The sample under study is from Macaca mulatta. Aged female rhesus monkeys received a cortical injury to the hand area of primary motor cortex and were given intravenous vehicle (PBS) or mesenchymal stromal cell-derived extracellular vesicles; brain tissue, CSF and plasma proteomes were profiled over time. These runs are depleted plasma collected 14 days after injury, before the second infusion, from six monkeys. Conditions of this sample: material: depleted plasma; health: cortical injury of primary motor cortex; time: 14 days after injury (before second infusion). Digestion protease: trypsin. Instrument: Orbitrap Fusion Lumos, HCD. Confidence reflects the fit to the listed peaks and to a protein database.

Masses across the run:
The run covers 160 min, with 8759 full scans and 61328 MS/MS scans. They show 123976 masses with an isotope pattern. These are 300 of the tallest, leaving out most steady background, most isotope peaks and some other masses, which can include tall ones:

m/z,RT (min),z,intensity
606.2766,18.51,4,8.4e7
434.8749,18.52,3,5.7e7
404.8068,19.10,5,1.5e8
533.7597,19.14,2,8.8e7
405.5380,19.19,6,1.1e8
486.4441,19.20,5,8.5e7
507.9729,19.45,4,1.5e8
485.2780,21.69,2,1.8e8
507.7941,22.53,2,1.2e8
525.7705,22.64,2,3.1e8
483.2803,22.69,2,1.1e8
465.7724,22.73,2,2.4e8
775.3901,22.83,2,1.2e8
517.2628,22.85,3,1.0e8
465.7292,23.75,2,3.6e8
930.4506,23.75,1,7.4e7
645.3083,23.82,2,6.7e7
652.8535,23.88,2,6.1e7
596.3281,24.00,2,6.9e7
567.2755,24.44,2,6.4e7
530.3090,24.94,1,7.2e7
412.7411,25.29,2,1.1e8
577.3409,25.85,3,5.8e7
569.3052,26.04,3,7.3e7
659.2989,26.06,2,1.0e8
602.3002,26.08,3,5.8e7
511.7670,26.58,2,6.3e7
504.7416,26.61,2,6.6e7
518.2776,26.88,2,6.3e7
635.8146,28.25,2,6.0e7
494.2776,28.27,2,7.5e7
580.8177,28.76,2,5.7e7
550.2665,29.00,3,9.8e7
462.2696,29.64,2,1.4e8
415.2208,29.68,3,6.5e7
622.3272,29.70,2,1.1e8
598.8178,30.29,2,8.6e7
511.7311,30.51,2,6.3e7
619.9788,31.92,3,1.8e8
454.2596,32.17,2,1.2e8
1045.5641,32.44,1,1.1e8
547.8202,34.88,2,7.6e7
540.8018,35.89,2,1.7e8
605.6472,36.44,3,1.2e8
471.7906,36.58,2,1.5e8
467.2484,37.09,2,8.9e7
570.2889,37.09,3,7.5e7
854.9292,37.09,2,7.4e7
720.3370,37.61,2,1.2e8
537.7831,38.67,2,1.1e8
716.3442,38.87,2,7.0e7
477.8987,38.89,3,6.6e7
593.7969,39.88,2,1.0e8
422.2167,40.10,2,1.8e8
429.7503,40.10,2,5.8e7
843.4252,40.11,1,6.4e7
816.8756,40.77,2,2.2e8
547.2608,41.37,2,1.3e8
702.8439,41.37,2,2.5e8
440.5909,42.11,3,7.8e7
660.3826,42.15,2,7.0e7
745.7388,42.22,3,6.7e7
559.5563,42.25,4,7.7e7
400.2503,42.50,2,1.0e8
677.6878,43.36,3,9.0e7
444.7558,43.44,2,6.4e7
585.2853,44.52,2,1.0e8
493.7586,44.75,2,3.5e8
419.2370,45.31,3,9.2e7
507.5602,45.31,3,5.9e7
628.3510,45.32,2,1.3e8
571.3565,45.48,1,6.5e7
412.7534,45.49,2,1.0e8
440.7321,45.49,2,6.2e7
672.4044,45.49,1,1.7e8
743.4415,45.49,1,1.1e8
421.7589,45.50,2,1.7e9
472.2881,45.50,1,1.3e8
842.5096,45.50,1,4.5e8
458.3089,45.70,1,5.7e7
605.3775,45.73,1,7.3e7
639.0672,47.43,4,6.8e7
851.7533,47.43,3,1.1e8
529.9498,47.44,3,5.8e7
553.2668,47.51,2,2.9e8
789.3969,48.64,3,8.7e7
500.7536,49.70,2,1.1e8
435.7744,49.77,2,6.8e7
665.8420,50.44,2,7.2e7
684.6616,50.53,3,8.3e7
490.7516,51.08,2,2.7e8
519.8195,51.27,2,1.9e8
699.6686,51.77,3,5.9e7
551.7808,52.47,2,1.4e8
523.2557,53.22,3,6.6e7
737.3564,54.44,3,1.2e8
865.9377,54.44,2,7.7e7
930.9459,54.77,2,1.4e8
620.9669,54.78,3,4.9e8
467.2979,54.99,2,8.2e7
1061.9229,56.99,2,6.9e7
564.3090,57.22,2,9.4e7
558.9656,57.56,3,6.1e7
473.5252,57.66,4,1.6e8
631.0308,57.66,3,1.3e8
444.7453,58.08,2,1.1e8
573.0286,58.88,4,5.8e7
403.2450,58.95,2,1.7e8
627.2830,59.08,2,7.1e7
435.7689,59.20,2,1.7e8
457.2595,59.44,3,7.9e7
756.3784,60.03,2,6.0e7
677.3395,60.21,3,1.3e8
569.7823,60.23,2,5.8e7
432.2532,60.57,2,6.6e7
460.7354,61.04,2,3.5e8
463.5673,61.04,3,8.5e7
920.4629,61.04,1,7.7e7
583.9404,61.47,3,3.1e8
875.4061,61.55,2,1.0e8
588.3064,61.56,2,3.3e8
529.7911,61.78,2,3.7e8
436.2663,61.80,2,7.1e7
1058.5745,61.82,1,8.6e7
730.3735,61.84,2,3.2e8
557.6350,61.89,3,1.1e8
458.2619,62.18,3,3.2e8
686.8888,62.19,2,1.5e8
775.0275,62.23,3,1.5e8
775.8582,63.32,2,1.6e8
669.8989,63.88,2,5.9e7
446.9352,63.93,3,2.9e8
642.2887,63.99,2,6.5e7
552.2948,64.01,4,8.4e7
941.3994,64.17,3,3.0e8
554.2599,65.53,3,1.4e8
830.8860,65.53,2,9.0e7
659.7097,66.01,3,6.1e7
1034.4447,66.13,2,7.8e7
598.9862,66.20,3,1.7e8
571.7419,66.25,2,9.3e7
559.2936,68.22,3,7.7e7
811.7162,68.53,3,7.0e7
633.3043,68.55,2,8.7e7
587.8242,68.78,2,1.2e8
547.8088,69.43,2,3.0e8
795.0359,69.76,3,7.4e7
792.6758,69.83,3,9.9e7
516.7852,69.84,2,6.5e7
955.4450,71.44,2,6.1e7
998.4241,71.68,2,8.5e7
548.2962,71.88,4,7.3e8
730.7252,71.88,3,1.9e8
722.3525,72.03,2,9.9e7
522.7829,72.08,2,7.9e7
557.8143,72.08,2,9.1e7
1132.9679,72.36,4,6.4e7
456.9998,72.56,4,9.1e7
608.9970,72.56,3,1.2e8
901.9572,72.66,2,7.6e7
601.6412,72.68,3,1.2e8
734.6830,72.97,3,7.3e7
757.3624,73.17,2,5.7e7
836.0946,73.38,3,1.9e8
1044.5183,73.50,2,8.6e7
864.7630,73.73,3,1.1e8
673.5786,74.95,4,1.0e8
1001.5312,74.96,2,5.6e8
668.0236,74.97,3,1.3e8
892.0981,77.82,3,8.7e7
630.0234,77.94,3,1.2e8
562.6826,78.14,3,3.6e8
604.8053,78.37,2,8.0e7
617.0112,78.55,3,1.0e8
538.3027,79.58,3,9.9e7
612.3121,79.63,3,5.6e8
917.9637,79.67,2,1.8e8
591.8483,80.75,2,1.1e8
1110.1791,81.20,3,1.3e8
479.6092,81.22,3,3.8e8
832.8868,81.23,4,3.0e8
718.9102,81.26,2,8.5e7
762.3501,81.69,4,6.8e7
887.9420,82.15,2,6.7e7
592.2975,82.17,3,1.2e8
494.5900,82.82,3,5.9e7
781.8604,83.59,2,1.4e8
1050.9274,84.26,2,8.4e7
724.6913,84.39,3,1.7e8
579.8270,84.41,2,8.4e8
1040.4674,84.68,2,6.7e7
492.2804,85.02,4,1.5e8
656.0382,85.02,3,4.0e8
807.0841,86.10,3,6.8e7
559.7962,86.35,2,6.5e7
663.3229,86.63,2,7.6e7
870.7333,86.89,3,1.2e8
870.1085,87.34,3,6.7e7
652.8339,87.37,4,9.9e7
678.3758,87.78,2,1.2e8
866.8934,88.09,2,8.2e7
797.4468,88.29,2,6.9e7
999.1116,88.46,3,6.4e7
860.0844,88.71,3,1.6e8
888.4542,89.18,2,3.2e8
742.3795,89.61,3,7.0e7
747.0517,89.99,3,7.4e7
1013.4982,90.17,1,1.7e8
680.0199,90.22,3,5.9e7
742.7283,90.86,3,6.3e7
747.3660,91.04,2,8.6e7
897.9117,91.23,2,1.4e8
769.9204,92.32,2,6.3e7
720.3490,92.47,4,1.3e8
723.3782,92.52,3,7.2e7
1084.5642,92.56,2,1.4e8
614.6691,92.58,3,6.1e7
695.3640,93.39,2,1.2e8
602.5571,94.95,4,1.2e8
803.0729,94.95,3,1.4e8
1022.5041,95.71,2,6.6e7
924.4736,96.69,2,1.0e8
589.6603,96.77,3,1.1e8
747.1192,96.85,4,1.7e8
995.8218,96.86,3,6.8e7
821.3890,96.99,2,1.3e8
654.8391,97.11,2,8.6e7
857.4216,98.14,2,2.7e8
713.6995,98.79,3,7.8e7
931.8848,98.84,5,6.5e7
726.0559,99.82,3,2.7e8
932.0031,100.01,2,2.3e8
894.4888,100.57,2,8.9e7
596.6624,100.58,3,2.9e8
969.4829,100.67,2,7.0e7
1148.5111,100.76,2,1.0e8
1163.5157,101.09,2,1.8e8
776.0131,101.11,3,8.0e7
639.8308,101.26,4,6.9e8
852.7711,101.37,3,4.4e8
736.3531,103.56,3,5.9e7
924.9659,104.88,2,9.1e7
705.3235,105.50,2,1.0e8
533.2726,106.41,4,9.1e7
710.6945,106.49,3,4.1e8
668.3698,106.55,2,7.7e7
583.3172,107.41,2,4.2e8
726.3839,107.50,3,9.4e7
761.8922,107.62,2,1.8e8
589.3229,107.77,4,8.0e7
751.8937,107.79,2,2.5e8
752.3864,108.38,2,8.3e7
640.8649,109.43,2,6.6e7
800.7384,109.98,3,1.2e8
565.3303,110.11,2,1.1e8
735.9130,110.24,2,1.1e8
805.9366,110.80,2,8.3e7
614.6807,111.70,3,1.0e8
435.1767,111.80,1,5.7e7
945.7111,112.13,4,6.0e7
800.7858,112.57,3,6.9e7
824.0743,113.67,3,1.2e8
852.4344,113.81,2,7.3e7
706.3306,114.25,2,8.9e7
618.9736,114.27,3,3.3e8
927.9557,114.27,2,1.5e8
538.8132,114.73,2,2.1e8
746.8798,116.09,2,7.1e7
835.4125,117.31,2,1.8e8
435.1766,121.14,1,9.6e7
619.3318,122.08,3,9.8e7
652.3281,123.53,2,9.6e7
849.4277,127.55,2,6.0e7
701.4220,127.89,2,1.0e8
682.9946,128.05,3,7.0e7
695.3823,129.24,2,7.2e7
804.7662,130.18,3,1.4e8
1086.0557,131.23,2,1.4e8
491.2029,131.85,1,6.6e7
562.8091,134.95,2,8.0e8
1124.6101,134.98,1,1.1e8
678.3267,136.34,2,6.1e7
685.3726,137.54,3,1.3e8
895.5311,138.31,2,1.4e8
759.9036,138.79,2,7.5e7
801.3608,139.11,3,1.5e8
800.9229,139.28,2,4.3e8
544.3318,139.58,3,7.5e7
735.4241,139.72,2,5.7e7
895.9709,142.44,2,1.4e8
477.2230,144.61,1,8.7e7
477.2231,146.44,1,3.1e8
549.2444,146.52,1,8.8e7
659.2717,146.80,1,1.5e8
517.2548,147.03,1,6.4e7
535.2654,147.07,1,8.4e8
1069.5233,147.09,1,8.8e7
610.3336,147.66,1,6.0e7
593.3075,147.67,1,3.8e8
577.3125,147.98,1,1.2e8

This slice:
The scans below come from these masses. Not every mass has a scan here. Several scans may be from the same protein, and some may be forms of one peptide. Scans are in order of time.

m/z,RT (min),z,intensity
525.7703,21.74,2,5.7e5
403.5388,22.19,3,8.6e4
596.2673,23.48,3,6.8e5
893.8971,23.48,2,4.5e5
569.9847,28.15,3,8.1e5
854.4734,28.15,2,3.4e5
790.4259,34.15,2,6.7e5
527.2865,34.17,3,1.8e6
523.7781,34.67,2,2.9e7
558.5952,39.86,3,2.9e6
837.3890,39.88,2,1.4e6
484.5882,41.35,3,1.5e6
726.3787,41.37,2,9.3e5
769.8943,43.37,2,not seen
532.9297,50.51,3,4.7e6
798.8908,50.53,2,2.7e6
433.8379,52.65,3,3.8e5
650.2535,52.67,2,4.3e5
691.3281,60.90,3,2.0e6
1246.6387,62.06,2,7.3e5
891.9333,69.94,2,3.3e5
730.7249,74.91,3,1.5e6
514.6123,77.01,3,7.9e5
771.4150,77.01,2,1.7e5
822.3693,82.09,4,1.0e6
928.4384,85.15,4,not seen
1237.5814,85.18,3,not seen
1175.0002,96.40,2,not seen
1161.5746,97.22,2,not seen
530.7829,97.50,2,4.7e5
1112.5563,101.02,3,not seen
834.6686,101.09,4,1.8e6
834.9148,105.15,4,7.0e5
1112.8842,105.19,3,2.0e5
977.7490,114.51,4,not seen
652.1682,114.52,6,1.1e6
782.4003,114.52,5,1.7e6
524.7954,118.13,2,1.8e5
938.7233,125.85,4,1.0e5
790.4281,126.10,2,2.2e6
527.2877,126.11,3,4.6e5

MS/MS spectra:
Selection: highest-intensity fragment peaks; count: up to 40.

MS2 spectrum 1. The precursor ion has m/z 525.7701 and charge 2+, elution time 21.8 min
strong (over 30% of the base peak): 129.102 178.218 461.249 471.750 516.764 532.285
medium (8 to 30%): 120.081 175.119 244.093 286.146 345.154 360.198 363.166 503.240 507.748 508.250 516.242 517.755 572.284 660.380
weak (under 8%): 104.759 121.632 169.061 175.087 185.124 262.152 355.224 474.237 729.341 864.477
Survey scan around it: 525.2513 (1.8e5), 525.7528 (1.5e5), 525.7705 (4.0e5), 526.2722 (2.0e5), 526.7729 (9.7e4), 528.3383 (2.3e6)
Ions assigned: 120.08 (immonium F); 169.06 (b2-18); 175.12 (y1); 244.09 (b3); 286.15 (y2-17); 360.20 (y3); 461.25 (y4); 516.76 (precursor-18^2); 532.29 (y5); 572.28 (b6-18); 660.38 (y6); 864.48 (y8)
Proposed peptide: EGGFKATGQR
How sure: 0.99
Alternative assignments: -

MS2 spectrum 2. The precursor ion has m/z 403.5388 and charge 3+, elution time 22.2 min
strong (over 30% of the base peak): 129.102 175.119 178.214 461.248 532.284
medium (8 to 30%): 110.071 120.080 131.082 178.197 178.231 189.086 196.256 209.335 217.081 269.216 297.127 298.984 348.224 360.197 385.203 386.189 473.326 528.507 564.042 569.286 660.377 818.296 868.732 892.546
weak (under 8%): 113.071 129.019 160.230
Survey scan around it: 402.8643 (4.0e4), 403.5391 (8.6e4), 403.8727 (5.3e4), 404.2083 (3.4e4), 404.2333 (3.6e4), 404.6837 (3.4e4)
Compared with scan 1, the neutral mass is about 158.07 Da heavier. Recurring here: scan 1's y1, y3, y4, y5 and y6.
Ions assigned: 120.08 (immonium F); 131.08 (a2); 175.12 (y1); 189.09 (internal-SE-28); 217.08 (internal-SE); 360.20 (y3); 461.25 (y4); 532.28 (y5); 569.29 (y11^2); 660.38 (y6)
Proposed peptide: ASEGGFKATGQR
How sure: 0.99
Alternative assignments: -

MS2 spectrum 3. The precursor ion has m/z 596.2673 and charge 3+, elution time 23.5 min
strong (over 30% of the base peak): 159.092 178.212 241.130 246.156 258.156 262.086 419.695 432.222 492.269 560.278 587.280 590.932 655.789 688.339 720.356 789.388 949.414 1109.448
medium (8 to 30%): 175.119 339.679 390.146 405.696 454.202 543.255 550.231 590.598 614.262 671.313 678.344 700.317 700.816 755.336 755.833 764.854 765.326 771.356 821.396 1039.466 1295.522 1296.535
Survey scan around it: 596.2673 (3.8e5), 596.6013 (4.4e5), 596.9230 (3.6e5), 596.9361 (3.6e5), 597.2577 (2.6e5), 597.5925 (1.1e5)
Ions assigned: 159.09 (immonium W); 175.12 (y1); 241.13 (b2-17); 246.16 (y2); 258.16 (b2); 262.09 (internal-C[Carbamidomethyl]T); 339.68 (b5^2); 390.15 (internal-C[Carbamidomethyl]TQ); 419.70 (b6^2); 432.22 (y4); 492.27 (b4); 543.26 (y5-17); 550.23 (b8^2); 560.28 (y5); 590.60 (precursor-17^3); 590.93 (precursor-17^3 13C); 614.26 (b9^2); 671.31 (y6-17); 678.34 (b5); 688.34 (y6); 765.33 (y12^2); 789.39 (y7); 949.41 (y8); 1109.45 (y9); 1295.52 (y10); 1296.54 (y10 13C)
Proposed peptide: TRPHWC[Carbamidomethyl]C[Carbamidomethyl]TQQGEAR
How sure: 0.99
Alternative assignments: -

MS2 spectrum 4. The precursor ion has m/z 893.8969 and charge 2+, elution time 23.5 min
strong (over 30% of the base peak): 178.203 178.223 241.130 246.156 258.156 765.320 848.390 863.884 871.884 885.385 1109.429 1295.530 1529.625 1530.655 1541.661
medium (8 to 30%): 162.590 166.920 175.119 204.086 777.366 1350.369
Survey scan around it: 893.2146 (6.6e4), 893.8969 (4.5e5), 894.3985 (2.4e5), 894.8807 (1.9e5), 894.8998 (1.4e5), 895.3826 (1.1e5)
The same neutral mass as scan 3, at another charge and at about the same time. Recurring here: scan 3's b2, y1, y2, y9, y10 and y12^2.
Ions assigned: 175.12 (y1); 241.13 (b2-17); 246.16 (y2); 258.16 (b2); 765.32 (y12^2); 885.39 (precursor-17^2); 1109.43 (y9); 1295.53 (y10); 1529.63 (y12); 1541.66 (b12)
Proposed peptide: TRPHWC[Carbamidomethyl]C[Carbamidomethyl]TQQGEAR
How sure: 0.90
Alternative assignments: -

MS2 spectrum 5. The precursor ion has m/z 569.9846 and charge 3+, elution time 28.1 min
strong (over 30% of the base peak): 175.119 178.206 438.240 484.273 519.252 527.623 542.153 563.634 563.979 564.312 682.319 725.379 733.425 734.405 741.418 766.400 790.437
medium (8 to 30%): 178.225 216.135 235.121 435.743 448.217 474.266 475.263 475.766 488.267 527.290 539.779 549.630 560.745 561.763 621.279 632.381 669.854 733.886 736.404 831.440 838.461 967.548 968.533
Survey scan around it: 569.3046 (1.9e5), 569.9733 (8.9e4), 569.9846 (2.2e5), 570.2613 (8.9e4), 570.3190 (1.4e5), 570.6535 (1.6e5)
Ions assigned: 235.12 (internal-PH); 435.74 (y7^2); 475.26 (y8-18^2); 475.77 (y8-17^2); 484.27 (y8^2); 488.27 (b8^2); 527.29 (y13^3); 527.62 (y13^3 13C); 539.78 (y9-18^2); 563.98 (precursor-18^3); 564.31 (precursor-17^3); 632.38 (y5); 669.85 (y11^2); 725.38 (y12-17^2); 733.43 (y6); 733.89 (y12^2); 741.42 (b6); 790.44 (y13^2); 838.46 (b7); 967.55 (y8)
Proposed peptide: KLQLEEPHTETVRK
How sure: 0.99
Alternative assignments: -

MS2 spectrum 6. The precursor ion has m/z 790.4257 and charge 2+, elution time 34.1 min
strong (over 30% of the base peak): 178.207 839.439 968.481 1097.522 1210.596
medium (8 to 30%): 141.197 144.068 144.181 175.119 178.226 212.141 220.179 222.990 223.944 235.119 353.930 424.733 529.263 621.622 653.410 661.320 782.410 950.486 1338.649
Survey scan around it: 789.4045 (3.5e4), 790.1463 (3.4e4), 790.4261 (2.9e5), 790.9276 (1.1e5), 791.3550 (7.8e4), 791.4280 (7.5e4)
Ions assigned: 175.12 (y1); 235.12 (internal-PH); 661.32 (y11-17^2); 839.44 (y7); 968.48 (y8); 1097.52 (y9); 1210.60 (y10)
Proposed peptide: KLQLEEPHTETVR
How sure: 0.99
Alternative assignments: -

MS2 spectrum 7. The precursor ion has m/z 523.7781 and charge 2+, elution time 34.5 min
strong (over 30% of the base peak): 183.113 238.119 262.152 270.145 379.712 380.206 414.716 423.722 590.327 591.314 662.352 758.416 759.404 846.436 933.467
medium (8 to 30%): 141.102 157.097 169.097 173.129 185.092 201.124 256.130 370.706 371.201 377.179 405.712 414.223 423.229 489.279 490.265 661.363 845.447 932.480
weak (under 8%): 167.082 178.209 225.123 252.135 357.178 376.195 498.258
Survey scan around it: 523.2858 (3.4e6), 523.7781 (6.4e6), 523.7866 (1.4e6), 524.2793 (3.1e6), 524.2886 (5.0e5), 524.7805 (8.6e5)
Ions assigned: 157.10 (internal-SP-28); 167.08 (internal-SP-18); 173.13 (a2); 183.11 (b2-18); 185.09 (internal-SP); 201.12 (b2); 270.15 (b3-18); 371.20 (y7-18^2); 380.21 (y7^2); 414.72 (y8-18^2); 423.72 (y8^2); 662.35 (y6); 759.40 (y7); 846.44 (y8)
Proposed peptide: SLSPSKGENK
How sure: 0.50
Alternative assignments: -

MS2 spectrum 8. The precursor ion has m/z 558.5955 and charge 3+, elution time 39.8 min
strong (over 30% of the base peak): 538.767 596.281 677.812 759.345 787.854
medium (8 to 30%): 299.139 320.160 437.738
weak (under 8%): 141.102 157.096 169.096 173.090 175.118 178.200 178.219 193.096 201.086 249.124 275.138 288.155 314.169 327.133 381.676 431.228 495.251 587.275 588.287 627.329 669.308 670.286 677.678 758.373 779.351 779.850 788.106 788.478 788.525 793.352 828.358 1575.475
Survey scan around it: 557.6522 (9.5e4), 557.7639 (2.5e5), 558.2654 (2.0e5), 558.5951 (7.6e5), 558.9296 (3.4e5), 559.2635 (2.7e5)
Ions assigned: 157.10 (b2); 175.12 (y1); 299.14 (internal-YY-28); 314.17 (y6-17^2); 320.16 (b3); 327.13 (internal-YY); 437.74 (y8^2); 495.25 (y9^2); 538.77 (y10^2); 587.28 (y11-18^2); 596.28 (y11^2); 627.33 (y6-17); 677.81 (y12^2); 758.37 (y7-17); 759.35 (y13^2); 787.85 (y14^2)
Proposed peptide: VGYYDSDVMGRGQAR
How sure: 0.99
Alternative assignments: -

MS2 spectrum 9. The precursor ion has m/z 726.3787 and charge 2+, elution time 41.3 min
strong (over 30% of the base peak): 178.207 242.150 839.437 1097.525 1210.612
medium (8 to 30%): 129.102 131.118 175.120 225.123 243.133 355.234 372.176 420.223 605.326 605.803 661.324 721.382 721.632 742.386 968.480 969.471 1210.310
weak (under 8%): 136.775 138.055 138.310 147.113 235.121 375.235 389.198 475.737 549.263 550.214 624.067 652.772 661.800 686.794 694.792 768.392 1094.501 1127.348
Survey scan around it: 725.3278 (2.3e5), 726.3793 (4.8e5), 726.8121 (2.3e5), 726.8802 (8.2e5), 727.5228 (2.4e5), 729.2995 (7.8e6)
Relative to scan 6, the neutral mass is about 128.09 Da lighter. Recurring here: scan 6's y1, y7, y8, y9 and y10.
Ions assigned: 175.12 (y1); 225.12 (b2-17); 235.12 (internal-PH); 242.15 (b2); 243.13 (internal-LE); 355.23 (b3); 372.18 (internal-LEE); 375.24 (y3); 420.22 (y7^2); 475.74 (y8-18^2); 549.26 (y9^2); 605.33 (y5); 605.80 (y10^2); 661.32 (y11-17^2); 742.39 (y6); 839.44 (y7); 968.48 (y8); 1097.53 (y9); 1210.61 (y10)
Proposed peptide: LQLEEPHTETVR
How sure: 0.99
Alternative assignments: -

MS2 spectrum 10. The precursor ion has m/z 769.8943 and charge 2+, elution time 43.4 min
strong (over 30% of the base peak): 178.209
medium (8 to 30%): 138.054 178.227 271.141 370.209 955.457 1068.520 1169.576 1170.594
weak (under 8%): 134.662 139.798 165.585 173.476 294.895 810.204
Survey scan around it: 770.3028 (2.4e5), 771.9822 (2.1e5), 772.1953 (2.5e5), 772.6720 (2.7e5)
Ions assigned: 271.14 (b3); 370.21 (b4); 955.46 (y9); 1068.52 (y10); 1169.58 (y11)
Proposed peptide: AAQVTIQSSGTFSNK
How sure: 0.90
Alternative assignments: -

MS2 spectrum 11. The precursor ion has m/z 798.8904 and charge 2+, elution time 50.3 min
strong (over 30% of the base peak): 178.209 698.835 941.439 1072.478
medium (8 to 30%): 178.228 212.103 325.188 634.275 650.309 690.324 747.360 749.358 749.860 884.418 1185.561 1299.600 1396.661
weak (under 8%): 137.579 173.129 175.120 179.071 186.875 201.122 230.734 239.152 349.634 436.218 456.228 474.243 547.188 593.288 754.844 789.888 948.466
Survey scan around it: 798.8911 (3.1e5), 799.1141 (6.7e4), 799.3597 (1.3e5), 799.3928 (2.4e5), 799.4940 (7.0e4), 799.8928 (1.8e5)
Ions assigned: 173.13 (a2); 175.12 (y1); 201.12 (b2); 212.10 (internal-PN); 325.19 (internal-PNL); 456.23 (internal-PNLM); 474.24 (y4); 593.29 (y10^2); 634.28 (y5); 650.31 (y11^2); 690.32 (y12-17^2); 698.84 (y12^2); 747.36 (y6); 749.36 (y13^2); 749.86 (y13^2 13C); 789.89 (precursor-18^2); 884.42 (y7); 941.44 (y8); 1072.48 (y9); 1185.56 (y10); 1299.60 (y11); 1396.66 (y12)
Proposed peptide: VTPNLMGHLC[Carbamidomethyl]GNQR
How sure: 0.99
Alternative assignments: -

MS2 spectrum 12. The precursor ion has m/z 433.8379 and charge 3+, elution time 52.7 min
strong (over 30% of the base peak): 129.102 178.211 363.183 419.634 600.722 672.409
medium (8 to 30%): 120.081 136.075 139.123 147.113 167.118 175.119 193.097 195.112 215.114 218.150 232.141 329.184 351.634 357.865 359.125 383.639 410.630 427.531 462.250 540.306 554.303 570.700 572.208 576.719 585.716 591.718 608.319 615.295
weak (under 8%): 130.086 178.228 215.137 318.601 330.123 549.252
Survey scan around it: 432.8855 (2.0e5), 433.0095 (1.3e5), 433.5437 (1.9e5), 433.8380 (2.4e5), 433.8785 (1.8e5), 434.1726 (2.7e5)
Relative to scan 8, the neutral mass is about 374.27 Da lighter. The peaks in common include that scan's y1. Moved by the same mass, divided by the ion's charge: that scan's y10^2 to 351.63 (y6^2 here), y13^2 to 572.21 (y9^2 here), y14^2 to 600.72 (y10^2 here).
Ions assigned: 129.10 (a2); 136.08 (immonium Y); 175.12 (y1); 215.11 (y2-17); 232.14 (y2); 351.63 (y6^2); 363.18 (y3); 462.25 (y4); 572.21 (y9^2); 591.72 (y10-18^2); 600.72 (y10^2)
Proposed peptide: VGYYDSDVMGR + a calcium ion in place of two protons (+37.947 Da) (site open)
How sure: 0.90
Alternative assignments: -

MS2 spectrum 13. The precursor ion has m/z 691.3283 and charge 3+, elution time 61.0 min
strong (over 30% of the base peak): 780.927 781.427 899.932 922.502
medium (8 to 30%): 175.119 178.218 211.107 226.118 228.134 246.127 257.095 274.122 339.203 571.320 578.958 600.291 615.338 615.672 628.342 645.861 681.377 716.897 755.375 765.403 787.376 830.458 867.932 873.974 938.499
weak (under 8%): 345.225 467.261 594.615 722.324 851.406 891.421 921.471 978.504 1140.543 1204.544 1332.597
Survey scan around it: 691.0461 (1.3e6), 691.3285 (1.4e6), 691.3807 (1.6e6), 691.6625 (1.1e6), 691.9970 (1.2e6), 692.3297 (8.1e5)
Ions assigned: 175.12 (y1); 246.13 (a2); 274.12 (b2); 339.20 (internal-PQL); 345.23 (y3); 467.26 (internal-PQLQ); 571.32 (y5); 600.29 (y15^3); 628.34 (y6); 722.32 (y12-17^2); 755.38 (y13-64^2); 765.40 (y7); 787.38 (y13^2); 851.41 (y14^2); 867.93 (y15-64^2); 891.42 (y15-17^2); 899.93 (y15^2); 1140.54 (y10-64); 1204.54 (y10); 1332.60 (y11)
Proposed peptide: IC[Carbamidomethyl]PQLQQYEM[Oxidation]HGPEGLR
How sure: 0.99
Alternative assignments: -

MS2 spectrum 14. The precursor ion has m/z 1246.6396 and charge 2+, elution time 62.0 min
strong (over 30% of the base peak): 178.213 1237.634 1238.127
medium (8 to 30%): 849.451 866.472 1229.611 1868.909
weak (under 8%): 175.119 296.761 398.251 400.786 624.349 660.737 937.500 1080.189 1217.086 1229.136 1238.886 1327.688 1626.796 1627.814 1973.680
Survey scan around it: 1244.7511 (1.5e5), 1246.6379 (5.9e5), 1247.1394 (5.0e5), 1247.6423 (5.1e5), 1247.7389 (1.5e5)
Ions assigned: 175.12 (y1); 398.25 (b3); 624.35 (b5); 849.45 (y8-17); 866.47 (y8); 937.50 (y9); 1237.63 (precursor-18^2); 1238.13 (precursor-17^2); 1327.69 (y13); 1626.80 (b14); 1868.91 (y17)
Proposed peptide: QLRPEHFQEVGYAAPPSP[Oxidation]PLSR
How sure: 0.10
Alternative assignments: QLRPEHFQEVGYAAPPSPP[Oxidation]LSR, probability 0.10; QLRPEHFQEVGYAAPP[Oxidation]SPPLSR, probability 0.10; QLRPEHFQEVGYAAP[Oxidation]PSPPLSR, probability 0.10
The fragments leave the site open.

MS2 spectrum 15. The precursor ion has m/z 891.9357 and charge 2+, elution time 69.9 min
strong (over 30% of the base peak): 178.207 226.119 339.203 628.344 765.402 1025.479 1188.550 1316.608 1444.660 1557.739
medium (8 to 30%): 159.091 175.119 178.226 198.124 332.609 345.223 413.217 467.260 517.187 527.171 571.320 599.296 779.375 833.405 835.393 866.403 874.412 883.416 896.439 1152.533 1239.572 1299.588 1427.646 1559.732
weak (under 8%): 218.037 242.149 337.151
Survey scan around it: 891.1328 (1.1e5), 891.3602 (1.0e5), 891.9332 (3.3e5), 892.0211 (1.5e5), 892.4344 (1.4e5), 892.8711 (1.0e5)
Compared with scan 13, this peptide measures about 289.11 Da lighter. Recurring here: scan 13's y1, y3, y5, y6 and y7.
Ions assigned: 175.12 (y1); 198.12 (a2); 226.12 (b2); 242.15 (internal-QL); 339.20 (b3); 345.22 (y3); 467.26 (b4); 571.32 (y5); 628.34 (y6); 765.40 (y7); 779.38 (y13^2); 883.42 (precursor-17^2); 896.44 (y8); 1025.48 (y9); 1188.55 (y10); 1299.59 (y11-17); 1316.61 (y11); 1427.65 (y12-17); 1444.66 (y12); 1557.74 (y13)
Proposed peptide: PQLQQYEMHGPEGLR
How sure: 0.99
Alternative assignments: -

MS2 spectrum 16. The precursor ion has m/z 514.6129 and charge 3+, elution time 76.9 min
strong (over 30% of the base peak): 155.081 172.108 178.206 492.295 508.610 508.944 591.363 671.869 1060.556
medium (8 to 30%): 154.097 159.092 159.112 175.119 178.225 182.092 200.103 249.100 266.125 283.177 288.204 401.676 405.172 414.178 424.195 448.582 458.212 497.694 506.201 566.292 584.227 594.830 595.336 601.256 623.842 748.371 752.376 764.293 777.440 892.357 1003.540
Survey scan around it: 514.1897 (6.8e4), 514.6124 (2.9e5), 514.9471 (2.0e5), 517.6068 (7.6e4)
Ions assigned: 155.08 (internal-PG); 159.09 (immonium W); 172.11 (a2); 175.12 (y1); 182.09 (b2-18); 200.10 (b2); 283.18 (internal-PGK); 288.20 (y2); 492.30 (y4); 508.61 (precursor-18^3); 508.94 (precursor-18^3 13C); 566.29 (internal-PGKGPE); 591.36 (y5); 594.83 (y10^2); 595.34 (y10^2 13C); 671.87 (y12^2); 748.37 (b8-17); 777.44 (y6); 1003.54 (y8); 1060.56 (y9)
Proposed peptide: QAPGKGPEWVGFIR
How sure: 0.99
Alternative assignments: -

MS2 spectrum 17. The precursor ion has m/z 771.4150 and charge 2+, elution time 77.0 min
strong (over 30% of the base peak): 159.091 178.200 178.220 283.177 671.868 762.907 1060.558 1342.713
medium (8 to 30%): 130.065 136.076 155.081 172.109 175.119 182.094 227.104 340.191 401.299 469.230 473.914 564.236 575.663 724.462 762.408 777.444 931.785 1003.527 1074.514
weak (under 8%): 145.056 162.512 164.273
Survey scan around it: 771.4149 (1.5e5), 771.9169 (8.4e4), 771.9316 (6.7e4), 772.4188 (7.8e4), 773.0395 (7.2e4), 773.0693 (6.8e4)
The same neutral mass as scan 16, in a different charge state and at about the same time. The peaks in common include that scan's y1, y6, y8, y9 and y12^2.
Ions assigned: 155.08 (internal-PG); 159.09 (immonium W); 172.11 (a2); 175.12 (y1); 182.09 (b2-18); 227.10 (internal-PE); 283.18 (internal-PGK); 671.87 (y12^2); 762.41 (precursor-18^2); 762.91 (precursor-17^2); 777.44 (y6); 1003.53 (y8); 1060.56 (y9); 1342.71 (y12)
Proposed peptide: QAPGKGPEWVGFIR
How sure: 0.90
Alternative assignments: -

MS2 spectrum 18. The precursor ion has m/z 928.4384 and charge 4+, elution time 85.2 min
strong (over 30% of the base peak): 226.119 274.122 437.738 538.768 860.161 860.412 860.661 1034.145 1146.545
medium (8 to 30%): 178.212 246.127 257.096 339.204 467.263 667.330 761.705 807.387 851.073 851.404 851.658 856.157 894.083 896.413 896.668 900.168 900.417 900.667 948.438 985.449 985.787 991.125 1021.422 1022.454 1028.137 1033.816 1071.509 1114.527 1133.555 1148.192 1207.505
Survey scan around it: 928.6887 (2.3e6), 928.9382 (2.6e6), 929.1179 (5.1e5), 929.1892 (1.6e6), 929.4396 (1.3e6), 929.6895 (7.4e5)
Ions assigned: 246.13 (a2); 274.12 (b2); 339.20 (internal-PQL); 437.74 (y8^2); 467.26 (internal-PQLQ); 538.77 (y10^2); 667.33 (y18^3); 761.71 (y21^3); 807.39 (y22^3); 851.07 (y23^3); 851.40 (b7-17); 860.16 (y30^4); 860.41 (y30^4 13C); 860.66 (y30^4 13C2); 894.08 (y24^3); 900.17 (y31^4); 900.42 (y31^4 13C); 900.67 (y31^4 13C2); 948.44 (y25^3); 991.13 (y26^3); 1033.82 (y27^3); 1034.15 (y27^3 13C); 1071.51 (y28^3); 1146.55 (y30^3)
Proposed peptide: IC[Carbamidomethyl]PQLQQYEMHGPEGLRVGYYDSDVMGRGQAR
How sure: 0.90
Alternative assignments: -

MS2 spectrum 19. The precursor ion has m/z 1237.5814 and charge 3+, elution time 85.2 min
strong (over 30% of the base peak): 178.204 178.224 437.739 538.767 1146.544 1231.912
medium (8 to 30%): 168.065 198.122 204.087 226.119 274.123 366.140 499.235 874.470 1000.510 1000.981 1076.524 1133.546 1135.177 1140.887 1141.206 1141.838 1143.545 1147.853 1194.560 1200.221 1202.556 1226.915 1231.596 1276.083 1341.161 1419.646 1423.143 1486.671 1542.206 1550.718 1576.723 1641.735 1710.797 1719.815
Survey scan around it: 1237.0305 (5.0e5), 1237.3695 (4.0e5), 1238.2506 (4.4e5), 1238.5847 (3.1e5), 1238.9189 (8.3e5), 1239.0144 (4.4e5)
The same neutral mass as scan 18, at another charge and at about the same time. Shared peaks include that scan's b2, y8^2, y10^2 and y30^3.
Ions assigned: 274.12 (b2); 437.74 (y8^2); 499.24 (b4); 538.77 (y10^2); 874.47 (y8); 1076.52 (y10); 1133.55 (y21-17^2); 1146.54 (y30^3); 1231.91 (precursor-17^3); 1710.80 (y30-17^2)
Proposed peptide: IC[Carbamidomethyl]PQLQQYEMHGPEGLRVGYYDSDVMGRGQAR
How sure: 0.60
Alternative assignments: -

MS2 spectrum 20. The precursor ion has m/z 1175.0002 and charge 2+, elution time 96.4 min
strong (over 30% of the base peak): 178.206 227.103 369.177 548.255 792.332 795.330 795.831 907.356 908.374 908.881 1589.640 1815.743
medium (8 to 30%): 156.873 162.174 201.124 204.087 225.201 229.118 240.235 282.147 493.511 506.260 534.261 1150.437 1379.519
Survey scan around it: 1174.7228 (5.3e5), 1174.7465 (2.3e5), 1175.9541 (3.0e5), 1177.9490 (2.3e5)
Ions assigned: 201.12 (a2); 227.10 (internal-PE); 229.12 (b2); 369.18 (b4-18); 506.26 (a5); 534.26 (b5); 548.26 (y4); 792.33 (y6); 795.33 (y13^2); 795.83 (y13^2 13C); 907.36 (y7); 908.37 (y15^2); 908.88 (y15^2 13C); 1150.44 (y9); 1379.52 (y11); 1589.64 (y13); 1815.74 (y15)
Proposed peptide: DLTGFPEPLNDQDDEDC[Carbamidomethyl]VNR
How sure: 0.90
Alternative assignments: -

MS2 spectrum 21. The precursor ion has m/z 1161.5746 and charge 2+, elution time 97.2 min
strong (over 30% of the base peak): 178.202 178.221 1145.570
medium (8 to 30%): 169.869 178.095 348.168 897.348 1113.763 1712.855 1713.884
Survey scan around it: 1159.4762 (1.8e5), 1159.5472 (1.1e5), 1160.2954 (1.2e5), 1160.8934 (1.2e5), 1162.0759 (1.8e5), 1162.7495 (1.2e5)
Ions assigned: 348.17 (b3); 1145.57 (y10); 1712.86 (y15)
Proposed peptide: [Gln->pyro-Glu]-QHVVYGPWNLPQSGYSHLTR
How sure: 0.60
Alternative assignments: -

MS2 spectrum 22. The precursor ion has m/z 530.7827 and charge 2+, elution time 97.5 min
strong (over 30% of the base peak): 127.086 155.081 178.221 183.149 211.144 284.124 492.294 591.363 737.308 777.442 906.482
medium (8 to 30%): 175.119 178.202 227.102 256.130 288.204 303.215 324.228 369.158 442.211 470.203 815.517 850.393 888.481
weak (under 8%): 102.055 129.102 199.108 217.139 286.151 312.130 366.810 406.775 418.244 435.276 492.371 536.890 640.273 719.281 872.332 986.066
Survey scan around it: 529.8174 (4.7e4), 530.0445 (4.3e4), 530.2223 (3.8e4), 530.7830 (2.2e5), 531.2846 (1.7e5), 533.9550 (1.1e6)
Compared with scan 16, this peptide measures about 481.27 Da lighter. Shared peaks include that scan's y1, y2, y4, y5 and y6.
Ions assigned: 102.06 (immonium E); 127.09 (a2); 155.08 (b2); 175.12 (y1); 199.11 (internal-PE-28); 227.10 (internal-PE); 256.13 (a3); 284.12 (b3); 288.20 (y2); 418.24 (y3-17); 435.28 (y3); 442.21 (a4); 470.20 (b4); 492.29 (y4); 591.36 (y5); 777.44 (y6); 888.48 (y7-18); 906.48 (y7)
Proposed peptide: GPEWVGFIR
How sure: 0.99
Alternative assignments: -

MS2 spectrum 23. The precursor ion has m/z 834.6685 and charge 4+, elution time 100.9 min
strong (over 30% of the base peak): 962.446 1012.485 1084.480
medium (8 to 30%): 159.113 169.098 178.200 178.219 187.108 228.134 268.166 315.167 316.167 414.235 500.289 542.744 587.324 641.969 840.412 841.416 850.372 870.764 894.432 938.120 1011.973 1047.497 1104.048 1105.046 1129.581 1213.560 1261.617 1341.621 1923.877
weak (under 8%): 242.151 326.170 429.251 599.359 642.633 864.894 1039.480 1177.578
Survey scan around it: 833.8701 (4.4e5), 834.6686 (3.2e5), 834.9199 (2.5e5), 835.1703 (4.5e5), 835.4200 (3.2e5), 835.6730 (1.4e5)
Ions assigned: 159.11 (a2); 169.10 (b2-18); 187.11 (b2); 228.13 (internal-VQ); 242.15 (internal-QL); 268.17 (b3-18); 315.17 (internal-SVQ); 316.17 (internal-PAF); 326.17 (internal-PVE); 414.24 (b4); 429.25 (internal-PAFL); 500.29 (internal-PAFLA); 542.74 (y9^2); 599.36 (internal-PAFLAV); 641.97 (y16^3); 841.42 (y22^3); 850.37 (y7); 962.45 (y16^2); 1011.97 (y17^2); 1047.50 (y18^2); 1084.48 (y9); 1104.05 (y19^2); 1129.58 (b11); 1177.58 (y20^2); 1261.62 (y22^2); 1923.88 (y16)
Proposed peptide: VSVQLEASPAFLAVPVEKEQEPHC[Carbamidomethyl]IC[Carbamidomethyl]ANGR
How sure: 0.90
Alternative assignments: -

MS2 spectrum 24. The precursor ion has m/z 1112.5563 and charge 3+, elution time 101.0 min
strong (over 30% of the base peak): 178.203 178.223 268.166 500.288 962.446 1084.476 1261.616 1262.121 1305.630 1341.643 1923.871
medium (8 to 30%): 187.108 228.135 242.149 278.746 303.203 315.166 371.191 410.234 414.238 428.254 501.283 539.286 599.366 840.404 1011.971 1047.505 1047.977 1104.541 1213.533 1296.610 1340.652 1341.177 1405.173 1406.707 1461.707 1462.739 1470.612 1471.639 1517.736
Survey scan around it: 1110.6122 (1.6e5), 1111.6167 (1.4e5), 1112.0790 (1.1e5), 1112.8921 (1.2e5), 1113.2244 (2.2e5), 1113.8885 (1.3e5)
The same neutral mass as scan 23, in a different charge state and at about the same time. The peaks in common include that scan's b2, b4, y9, y16, y16^2, y17^2, y18^2 and y22^2.
Ions assigned: 187.11 (b2); 228.14 (internal-VQ); 242.15 (internal-QL); 268.17 (b3-18); 315.17 (internal-SVQ); 371.19 (internal-QLE); 414.24 (b4); 428.25 (internal-SVQL); 500.29 (internal-PAFLA); 962.45 (y16^2); 1011.97 (y17^2); 1047.51 (y18^2); 1084.48 (y9); 1213.53 (y10); 1261.62 (y22^2); 1262.12 (y22^2 13C); 1296.61 (y23-17^2); 1340.65 (y24^2); 1405.17 (y25^2); 1461.71 (y26^2); 1470.61 (y12); 1923.87 (y16)
Proposed peptide: VSVQLEASPAFLAVPVEKEQEPHC[Carbamidomethyl]IC[Carbamidomethyl]ANGR
How sure: 0.90
Alternative assignments: -

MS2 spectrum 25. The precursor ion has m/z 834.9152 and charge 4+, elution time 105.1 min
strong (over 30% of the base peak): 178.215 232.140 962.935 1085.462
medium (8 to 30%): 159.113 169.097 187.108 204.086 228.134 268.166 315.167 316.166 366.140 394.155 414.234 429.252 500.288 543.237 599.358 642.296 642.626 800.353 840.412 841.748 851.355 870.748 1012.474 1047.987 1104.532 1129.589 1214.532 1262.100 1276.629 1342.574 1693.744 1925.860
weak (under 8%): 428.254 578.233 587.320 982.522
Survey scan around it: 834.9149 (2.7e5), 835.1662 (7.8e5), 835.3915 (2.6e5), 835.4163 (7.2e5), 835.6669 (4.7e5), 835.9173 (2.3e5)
Against scan 24, the neutral mass is about 0.98 Da heavier. Recurring here: that scan's b2 and b4. Moved by the same mass, divided by the ion's charge: scan 24's y9 to 1085.46, y16^2 to 962.94, y17^2 to 1012.47, y18^2 to 1047.99, y22^2 to 1262.10.
Ions assigned: 159.11 (a2); 169.10 (b2-18); 187.11 (b2); 228.13 (internal-VQ); 232.14 (y2); 268.17 (b3-18); 315.17 (internal-SVQ); 316.17 (internal-PAF); 414.23 (b4); 428.25 (internal-SVQL); 429.25 (internal-PAFL); 500.29 (internal-PAFLA); 543.24 (y9^2); 578.23 (y5); 599.36 (internal-PAFLAV); 642.30 (y16^3); 642.63 (y16^3 13C); 800.35 (y13^2); 841.75 (y22^3); 851.36 (y7); 870.75 (y23^3); 962.94 (y16^2); 982.52 (b10); 1012.47 (y17^2); 1047.99 (y18^2); 1085.46 (y9); 1104.53 (y19^2); 1129.59 (b11); 1262.10 (y22^2); 1342.57 (y11)
Proposed peptide: VSVQLEASPAFLAVPVEKEQEPHC[Carbamidomethyl]IC[Carbamidomethyl]AN[Deamidated]GR
How sure: 0.99
Alternative assignments: -

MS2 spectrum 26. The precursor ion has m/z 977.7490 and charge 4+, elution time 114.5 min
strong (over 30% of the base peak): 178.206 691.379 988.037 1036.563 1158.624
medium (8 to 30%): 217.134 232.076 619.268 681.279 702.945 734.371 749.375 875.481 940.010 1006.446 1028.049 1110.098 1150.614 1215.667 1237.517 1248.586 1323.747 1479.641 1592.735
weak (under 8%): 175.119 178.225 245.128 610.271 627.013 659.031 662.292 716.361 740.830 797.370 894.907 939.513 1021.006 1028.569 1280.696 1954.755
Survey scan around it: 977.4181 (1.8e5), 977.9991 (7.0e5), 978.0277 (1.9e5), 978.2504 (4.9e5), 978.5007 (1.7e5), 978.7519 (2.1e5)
Ions assigned: 175.12 (y1); 217.13 (internal-PF-28); 232.08 (b2); 245.13 (internal-PF); 619.27 (b12^2); 659.03 (y17^3); 662.29 (internal-PSHQPD); 681.28 (b6); 691.38 (y18^3); 875.48 (y14^2); 939.51 (y16^2); 940.01 (y16^2 13C); 988.04 (y17^2); 1006.45 (b9); 1028.05 (y18-17^2); 1036.56 (y18^2); 1110.10 (y19^2); 1158.62 (y20^2); 1237.52 (b12); 1323.75 (y10); 1479.64 (b14); 1592.74 (b15)
Proposed peptide: AC[Carbamidomethyl]PSHQPDISSGLELPFPPGAPTLDNIKNIC[Carbamidomethyl]HLRR
How sure: 0.90
Alternative assignments: -

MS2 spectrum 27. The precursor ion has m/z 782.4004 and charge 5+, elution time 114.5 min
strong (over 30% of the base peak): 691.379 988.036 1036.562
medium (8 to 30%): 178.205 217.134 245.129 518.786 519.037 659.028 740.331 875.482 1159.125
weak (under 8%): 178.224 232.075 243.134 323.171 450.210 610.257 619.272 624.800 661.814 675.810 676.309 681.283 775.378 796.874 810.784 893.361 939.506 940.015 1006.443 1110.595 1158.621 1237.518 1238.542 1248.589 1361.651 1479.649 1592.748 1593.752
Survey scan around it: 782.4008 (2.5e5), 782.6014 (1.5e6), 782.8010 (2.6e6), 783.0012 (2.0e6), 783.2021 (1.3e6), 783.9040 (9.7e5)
The same neutral mass as scan 26, at another charge and at about the same time. Shared peaks include scan 26's b15, y14^2, y16^2, y17^2, y17^3, y18^2, y18^3 and y20^2.
Ions assigned: 217.13 (internal-PF-28); 232.08 (b2); 243.13 (internal-LE); 245.13 (internal-PF); 323.17 (internal-PPGA); 450.21 (internal-PSHQ); 610.26 (b12-18^2); 619.27 (b12^2); 659.03 (y17^3); 675.81 (b13^2); 676.31 (b13^2 13C); 681.28 (b6); 691.38 (y18^3); 740.33 (b14^2); 796.87 (b15^2); 875.48 (y14^2); 893.36 (b8); 939.51 (y16^2); 940.02 (y16^2 13C); 988.04 (y17^2); 1006.44 (b9); 1036.56 (y18^2); 1158.62 (y20^2); 1159.13 (y20^2 13C); 1237.52 (b12); 1479.65 (b14); 1592.75 (b15); 1593.75 (b15 13C)
Proposed peptide: AC[Carbamidomethyl]PSHQPDISSGLELPFPPGAPTLDNIKNIC[Carbamidomethyl]HLRR
How sure: 0.90
Alternative assignments: -

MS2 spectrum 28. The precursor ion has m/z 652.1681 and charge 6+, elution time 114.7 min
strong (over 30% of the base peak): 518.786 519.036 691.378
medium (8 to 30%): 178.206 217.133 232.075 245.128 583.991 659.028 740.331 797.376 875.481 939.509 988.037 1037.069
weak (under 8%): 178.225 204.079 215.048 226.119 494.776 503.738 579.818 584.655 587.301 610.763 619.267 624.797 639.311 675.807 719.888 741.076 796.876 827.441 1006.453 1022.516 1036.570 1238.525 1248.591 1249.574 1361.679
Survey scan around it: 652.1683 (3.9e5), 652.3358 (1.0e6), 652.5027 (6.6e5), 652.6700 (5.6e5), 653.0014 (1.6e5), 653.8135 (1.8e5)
Same neutral mass as scan 27, at another charge and at about the same time. The peaks in common include scan 27's b14^2, b15^2, y14^2, y16^2, y17^2, y17^3, y18^2 and y18^3.
Ions assigned: 204.08 (a2); 217.13 (internal-PF-28); 226.12 (internal-QP); 232.08 (b2); 245.13 (internal-PF); 583.99 (y14^3); 619.27 (b12^2); 659.03 (y17^3); 675.81 (b13^2); 691.38 (y18^3); 719.89 (y11^2); 740.33 (b14^2); 796.88 (b15^2); 797.38 (b15^2 13C); 875.48 (y14^2); 939.51 (y16^2); 988.04 (y17^2); 1036.57 (y18^2)
Proposed peptide: AC[Carbamidomethyl]PSHQPDISSGLELPFPPGAPTLDNIKNIC[Carbamidomethyl]HLRR
How sure: 0.90
Alternative assignments: -

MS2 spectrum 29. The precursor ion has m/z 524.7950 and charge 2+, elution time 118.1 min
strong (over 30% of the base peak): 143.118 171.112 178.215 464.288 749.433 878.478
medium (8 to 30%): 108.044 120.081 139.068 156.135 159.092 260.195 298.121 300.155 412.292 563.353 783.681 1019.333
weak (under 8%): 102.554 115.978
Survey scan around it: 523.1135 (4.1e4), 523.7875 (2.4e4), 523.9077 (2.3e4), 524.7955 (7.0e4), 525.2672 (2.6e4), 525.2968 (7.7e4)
Ions assigned: 120.08 (immonium F); 143.12 (a2); 159.09 (immonium W); 171.11 (b2); 260.20 (y2); 300.16 (b3); 464.29 (y4); 563.35 (y5); 749.43 (y6); 878.48 (y7)
Proposed peptide: GLEWVGFIK
How sure: 0.99
Alternative assignments: -

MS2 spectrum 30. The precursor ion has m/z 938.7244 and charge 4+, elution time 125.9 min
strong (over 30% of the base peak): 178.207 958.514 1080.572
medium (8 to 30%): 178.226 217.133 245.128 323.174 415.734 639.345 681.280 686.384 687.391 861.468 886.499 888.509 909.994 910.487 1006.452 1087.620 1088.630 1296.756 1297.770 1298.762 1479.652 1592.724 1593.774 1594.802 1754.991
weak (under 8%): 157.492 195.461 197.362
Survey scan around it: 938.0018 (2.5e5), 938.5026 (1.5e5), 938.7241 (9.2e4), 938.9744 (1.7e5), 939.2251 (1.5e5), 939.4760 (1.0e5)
Compared with scan 28, the neutral mass is about 156.10 Da lighter. Shifted by that mass, divided by the ion's charge: scan 28's y16^2 to 861.47 (y15^2 here), y17^2 to 909.99 (y16^2 here), y18^2 to 958.51 (y17^2 here), y18^3 to 639.35 (y17^3 here).
Ions assigned: 217.13 (internal-PF-28); 245.13 (internal-PF); 323.17 (internal-PPGA); 639.35 (y17^3); 681.28 (b6); 861.47 (y15^2); 909.99 (y16^2); 958.51 (y17^2); 1006.45 (b9); 1080.57 (y19^2); 1479.65 (b14); 1592.72 (b15)
Proposed peptide: AC[Carbamidomethyl]PSHQPDISSGLELPFPPGAPTLDNIKNIC[Carbamidomethyl]HLR
How sure: 0.60
Alternative assignments: -

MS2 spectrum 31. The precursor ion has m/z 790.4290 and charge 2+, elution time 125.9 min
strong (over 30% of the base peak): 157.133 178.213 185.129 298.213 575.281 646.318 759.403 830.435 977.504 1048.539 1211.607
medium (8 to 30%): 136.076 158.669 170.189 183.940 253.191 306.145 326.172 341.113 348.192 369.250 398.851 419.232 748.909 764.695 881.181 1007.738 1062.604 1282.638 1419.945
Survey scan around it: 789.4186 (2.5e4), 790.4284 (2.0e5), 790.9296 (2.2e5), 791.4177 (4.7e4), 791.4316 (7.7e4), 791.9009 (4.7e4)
Ions assigned: 136.08 (immonium Y); 157.13 (a2); 185.13 (b2); 298.21 (b3); 306.15 (internal-AYA); 348.19 (internal-LAY); 369.25 (b4); 419.23 (internal-LAYA); 575.28 (y5); 646.32 (y6); 759.40 (y7); 830.44 (y8); 977.50 (y9); 1048.54 (y10); 1062.60 (b11); 1211.61 (y11); 1282.64 (y12)
Proposed peptide: ALLAYAFALAGNQEK
How sure: 0.99
Alternative assignments: -

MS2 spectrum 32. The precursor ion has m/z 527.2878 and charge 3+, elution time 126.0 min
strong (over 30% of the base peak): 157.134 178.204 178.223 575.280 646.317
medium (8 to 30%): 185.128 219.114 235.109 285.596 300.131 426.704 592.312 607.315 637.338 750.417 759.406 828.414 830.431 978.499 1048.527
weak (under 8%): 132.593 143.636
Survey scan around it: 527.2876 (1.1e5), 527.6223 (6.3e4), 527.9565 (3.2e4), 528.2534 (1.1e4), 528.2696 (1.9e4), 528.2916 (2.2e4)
Same neutral mass as scan 31, in a different charge state and at about the same time. The peaks in common include scan 31's b2, y5, y6, y7, y8 and y10.
Ions assigned: 157.13 (a2); 185.13 (b2); 219.11 (internal-AF); 235.11 (internal-AY); 300.13 (internal-GNQ); 575.28 (y5); 646.32 (y6); 750.42 (b7); 759.41 (y7); 830.43 (y8); 1048.53 (y10)
Proposed peptide: ALLAYAFALAGNQEK
How sure: 0.90
Alternative assignments: -

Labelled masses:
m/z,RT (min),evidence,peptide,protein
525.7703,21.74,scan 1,EGGFKATGQR,ECM1
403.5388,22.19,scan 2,ASEGGFKATGQR,ECM1
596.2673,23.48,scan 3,TRPHWC[Carbamidomethyl]C[Carbamidomethyl]TQQGEAR,ECM1
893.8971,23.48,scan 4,TRPHWC[Carbamidomethyl]C[Carbamidomethyl]TQQGEAR,ECM1
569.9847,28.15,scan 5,KLQLEEPHTETVRK,A2M
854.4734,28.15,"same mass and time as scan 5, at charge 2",KLQLEEPHTETVRK,A2M
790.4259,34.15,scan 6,KLQLEEPHTETVR,A2M
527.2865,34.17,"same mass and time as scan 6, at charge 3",KLQLEEPHTETVR,A2M
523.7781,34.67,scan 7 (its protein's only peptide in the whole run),SLSPSKGENK (uncertain),"MAGI3, if the peptide is right (rests on one peptide)"
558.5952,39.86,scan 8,VGYYDSDVMGRGQAR,A2M
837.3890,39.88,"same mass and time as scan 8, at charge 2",VGYYDSDVMGRGQAR,A2M
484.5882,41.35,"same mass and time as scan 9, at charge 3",LQLEEPHTETVR,A2M
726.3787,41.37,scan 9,LQLEEPHTETVR,A2M
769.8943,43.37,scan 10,AAQVTIQSSGTFSNK,A2M
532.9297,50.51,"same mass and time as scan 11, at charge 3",VTPNLMGHLC[Carbamidomethyl]GNQR,ECM1
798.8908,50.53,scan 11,VTPNLMGHLC[Carbamidomethyl]GNQR,ECM1
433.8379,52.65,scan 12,"VGYYDSDVMGR, carrying a calcium ion in place of two protons (+37.947 Da) at an undetermined site",A2M
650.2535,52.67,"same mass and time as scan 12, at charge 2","VGYYDSDVMGR, carrying a calcium ion in place of two protons (+37.947 Da) at an undetermined site",A2M
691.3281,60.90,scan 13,IC[Carbamidomethyl]PQLQQYEM[Oxidation]HGPEGLR,A2M
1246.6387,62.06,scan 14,QLRPEHFQEVGYAAPPSP[Oxidation]PLSR (only a guess),"ECM1, if the peptide is right"
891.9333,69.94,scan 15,PQLQQYEMHGPEGLR,A2M
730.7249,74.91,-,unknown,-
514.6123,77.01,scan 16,QAPGKGPEWVGFIR,a variant or close relative of Immunoglobulin heavy variable 3-49 (A0A5F7ZBK1)
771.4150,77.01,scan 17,QAPGKGPEWVGFIR,a variant or close relative of Immunoglobulin heavy variable 3-49 (A0A5F7ZBK1)
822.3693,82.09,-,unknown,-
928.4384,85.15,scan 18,IC[Carbamidomethyl]PQLQQYEMHGPEGLRVGYYDSDVMGRGQAR,A2M
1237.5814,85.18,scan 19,IC[Carbamidomethyl]PQLQQYEMHGPEGLRVGYYDSDVMGRGQAR (uncertain),"A2M, if the peptide is right"
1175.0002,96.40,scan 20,DLTGFPEPLNDQDDEDC[Carbamidomethyl]VNR,A2M
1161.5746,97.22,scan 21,[Gln->pyro-Glu]-QHVVYGPWNLPQSGYSHLTR (uncertain),"ECM1, if the peptide is right"
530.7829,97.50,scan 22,GPEWVGFIR,a variant or close relative of Immunoglobulin heavy variable 3-49 (A0A5F7ZBK1)
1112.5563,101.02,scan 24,VSVQLEASPAFLAVPVEKEQEPHC[Carbamidomethyl]IC[Carbamidomethyl]ANGR,A2M
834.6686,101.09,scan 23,VSVQLEASPAFLAVPVEKEQEPHC[Carbamidomethyl]IC[Carbamidomethyl]ANGR,A2M
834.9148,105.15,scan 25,VSVQLEASPAFLAVPVEKEQEPHC[Carbamidomethyl]IC[Carbamidomethyl]AN[Deamidated]GR,A2M
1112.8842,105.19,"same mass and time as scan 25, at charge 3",VSVQLEASPAFLAVPVEKEQEPHC[Carbamidomethyl]IC[Carbamidomethyl]AN[Deamidated]GR,A2M
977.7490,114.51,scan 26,AC[Carbamidomethyl]PSHQPDISSGLELPFPPGAPTLDNIKNIC[Carbamidomethyl]HLRR,ECM1
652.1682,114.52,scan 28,AC[Carbamidomethyl]PSHQPDISSGLELPFPPGAPTLDNIKNIC[Carbamidomethyl]HLRR,ECM1
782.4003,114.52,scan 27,AC[Carbamidomethyl]PSHQPDISSGLELPFPPGAPTLDNIKNIC[Carbamidomethyl]HLRR,ECM1
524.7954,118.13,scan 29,GLEWVGFIK,a variant or close relative of Immunoglobulin heavy variable 3-49 (A0A5F7ZBK1)
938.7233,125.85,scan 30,AC[Carbamidomethyl]PSHQPDISSGLELPFPPGAPTLDNIKNIC[Carbamidomethyl]HLR (uncertain),"ECM1, if the peptide is right"
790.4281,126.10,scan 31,ALLAYAFALAGNQEK,A2M
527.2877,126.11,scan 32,ALLAYAFALAGNQEK,A2M

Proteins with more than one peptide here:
- Scans 1, 2, 3, 4, 11, 26, 27 and 28: 5 peptides of Extracellular matrix protein 1 (ECM1, A0A5K1UPK1). These scans cover residues 20-31, 280-293, 310-344 and 444-457 of its 567 residues. Scans 14, 21 and 30 may belong here too.
- Scans 5, 6, 8, 9, 10, 12, 13, 15, 18, 20, 23, 24, 25, 31 and 32: 12 peptides of Alpha-2-macroglobulin (A2M, I0FKF5). These scans cover residues 626-645, 688-733, 824-853, 1148-1162 and 1275-1289 of its 1474 residues. Scan 19 may belong here too.
- Scans 16, 17, 22 and 29: 3 peptides of Immunoglobulin heavy variable 3-49 (A0A5F7ZBK1) or of its close relatives.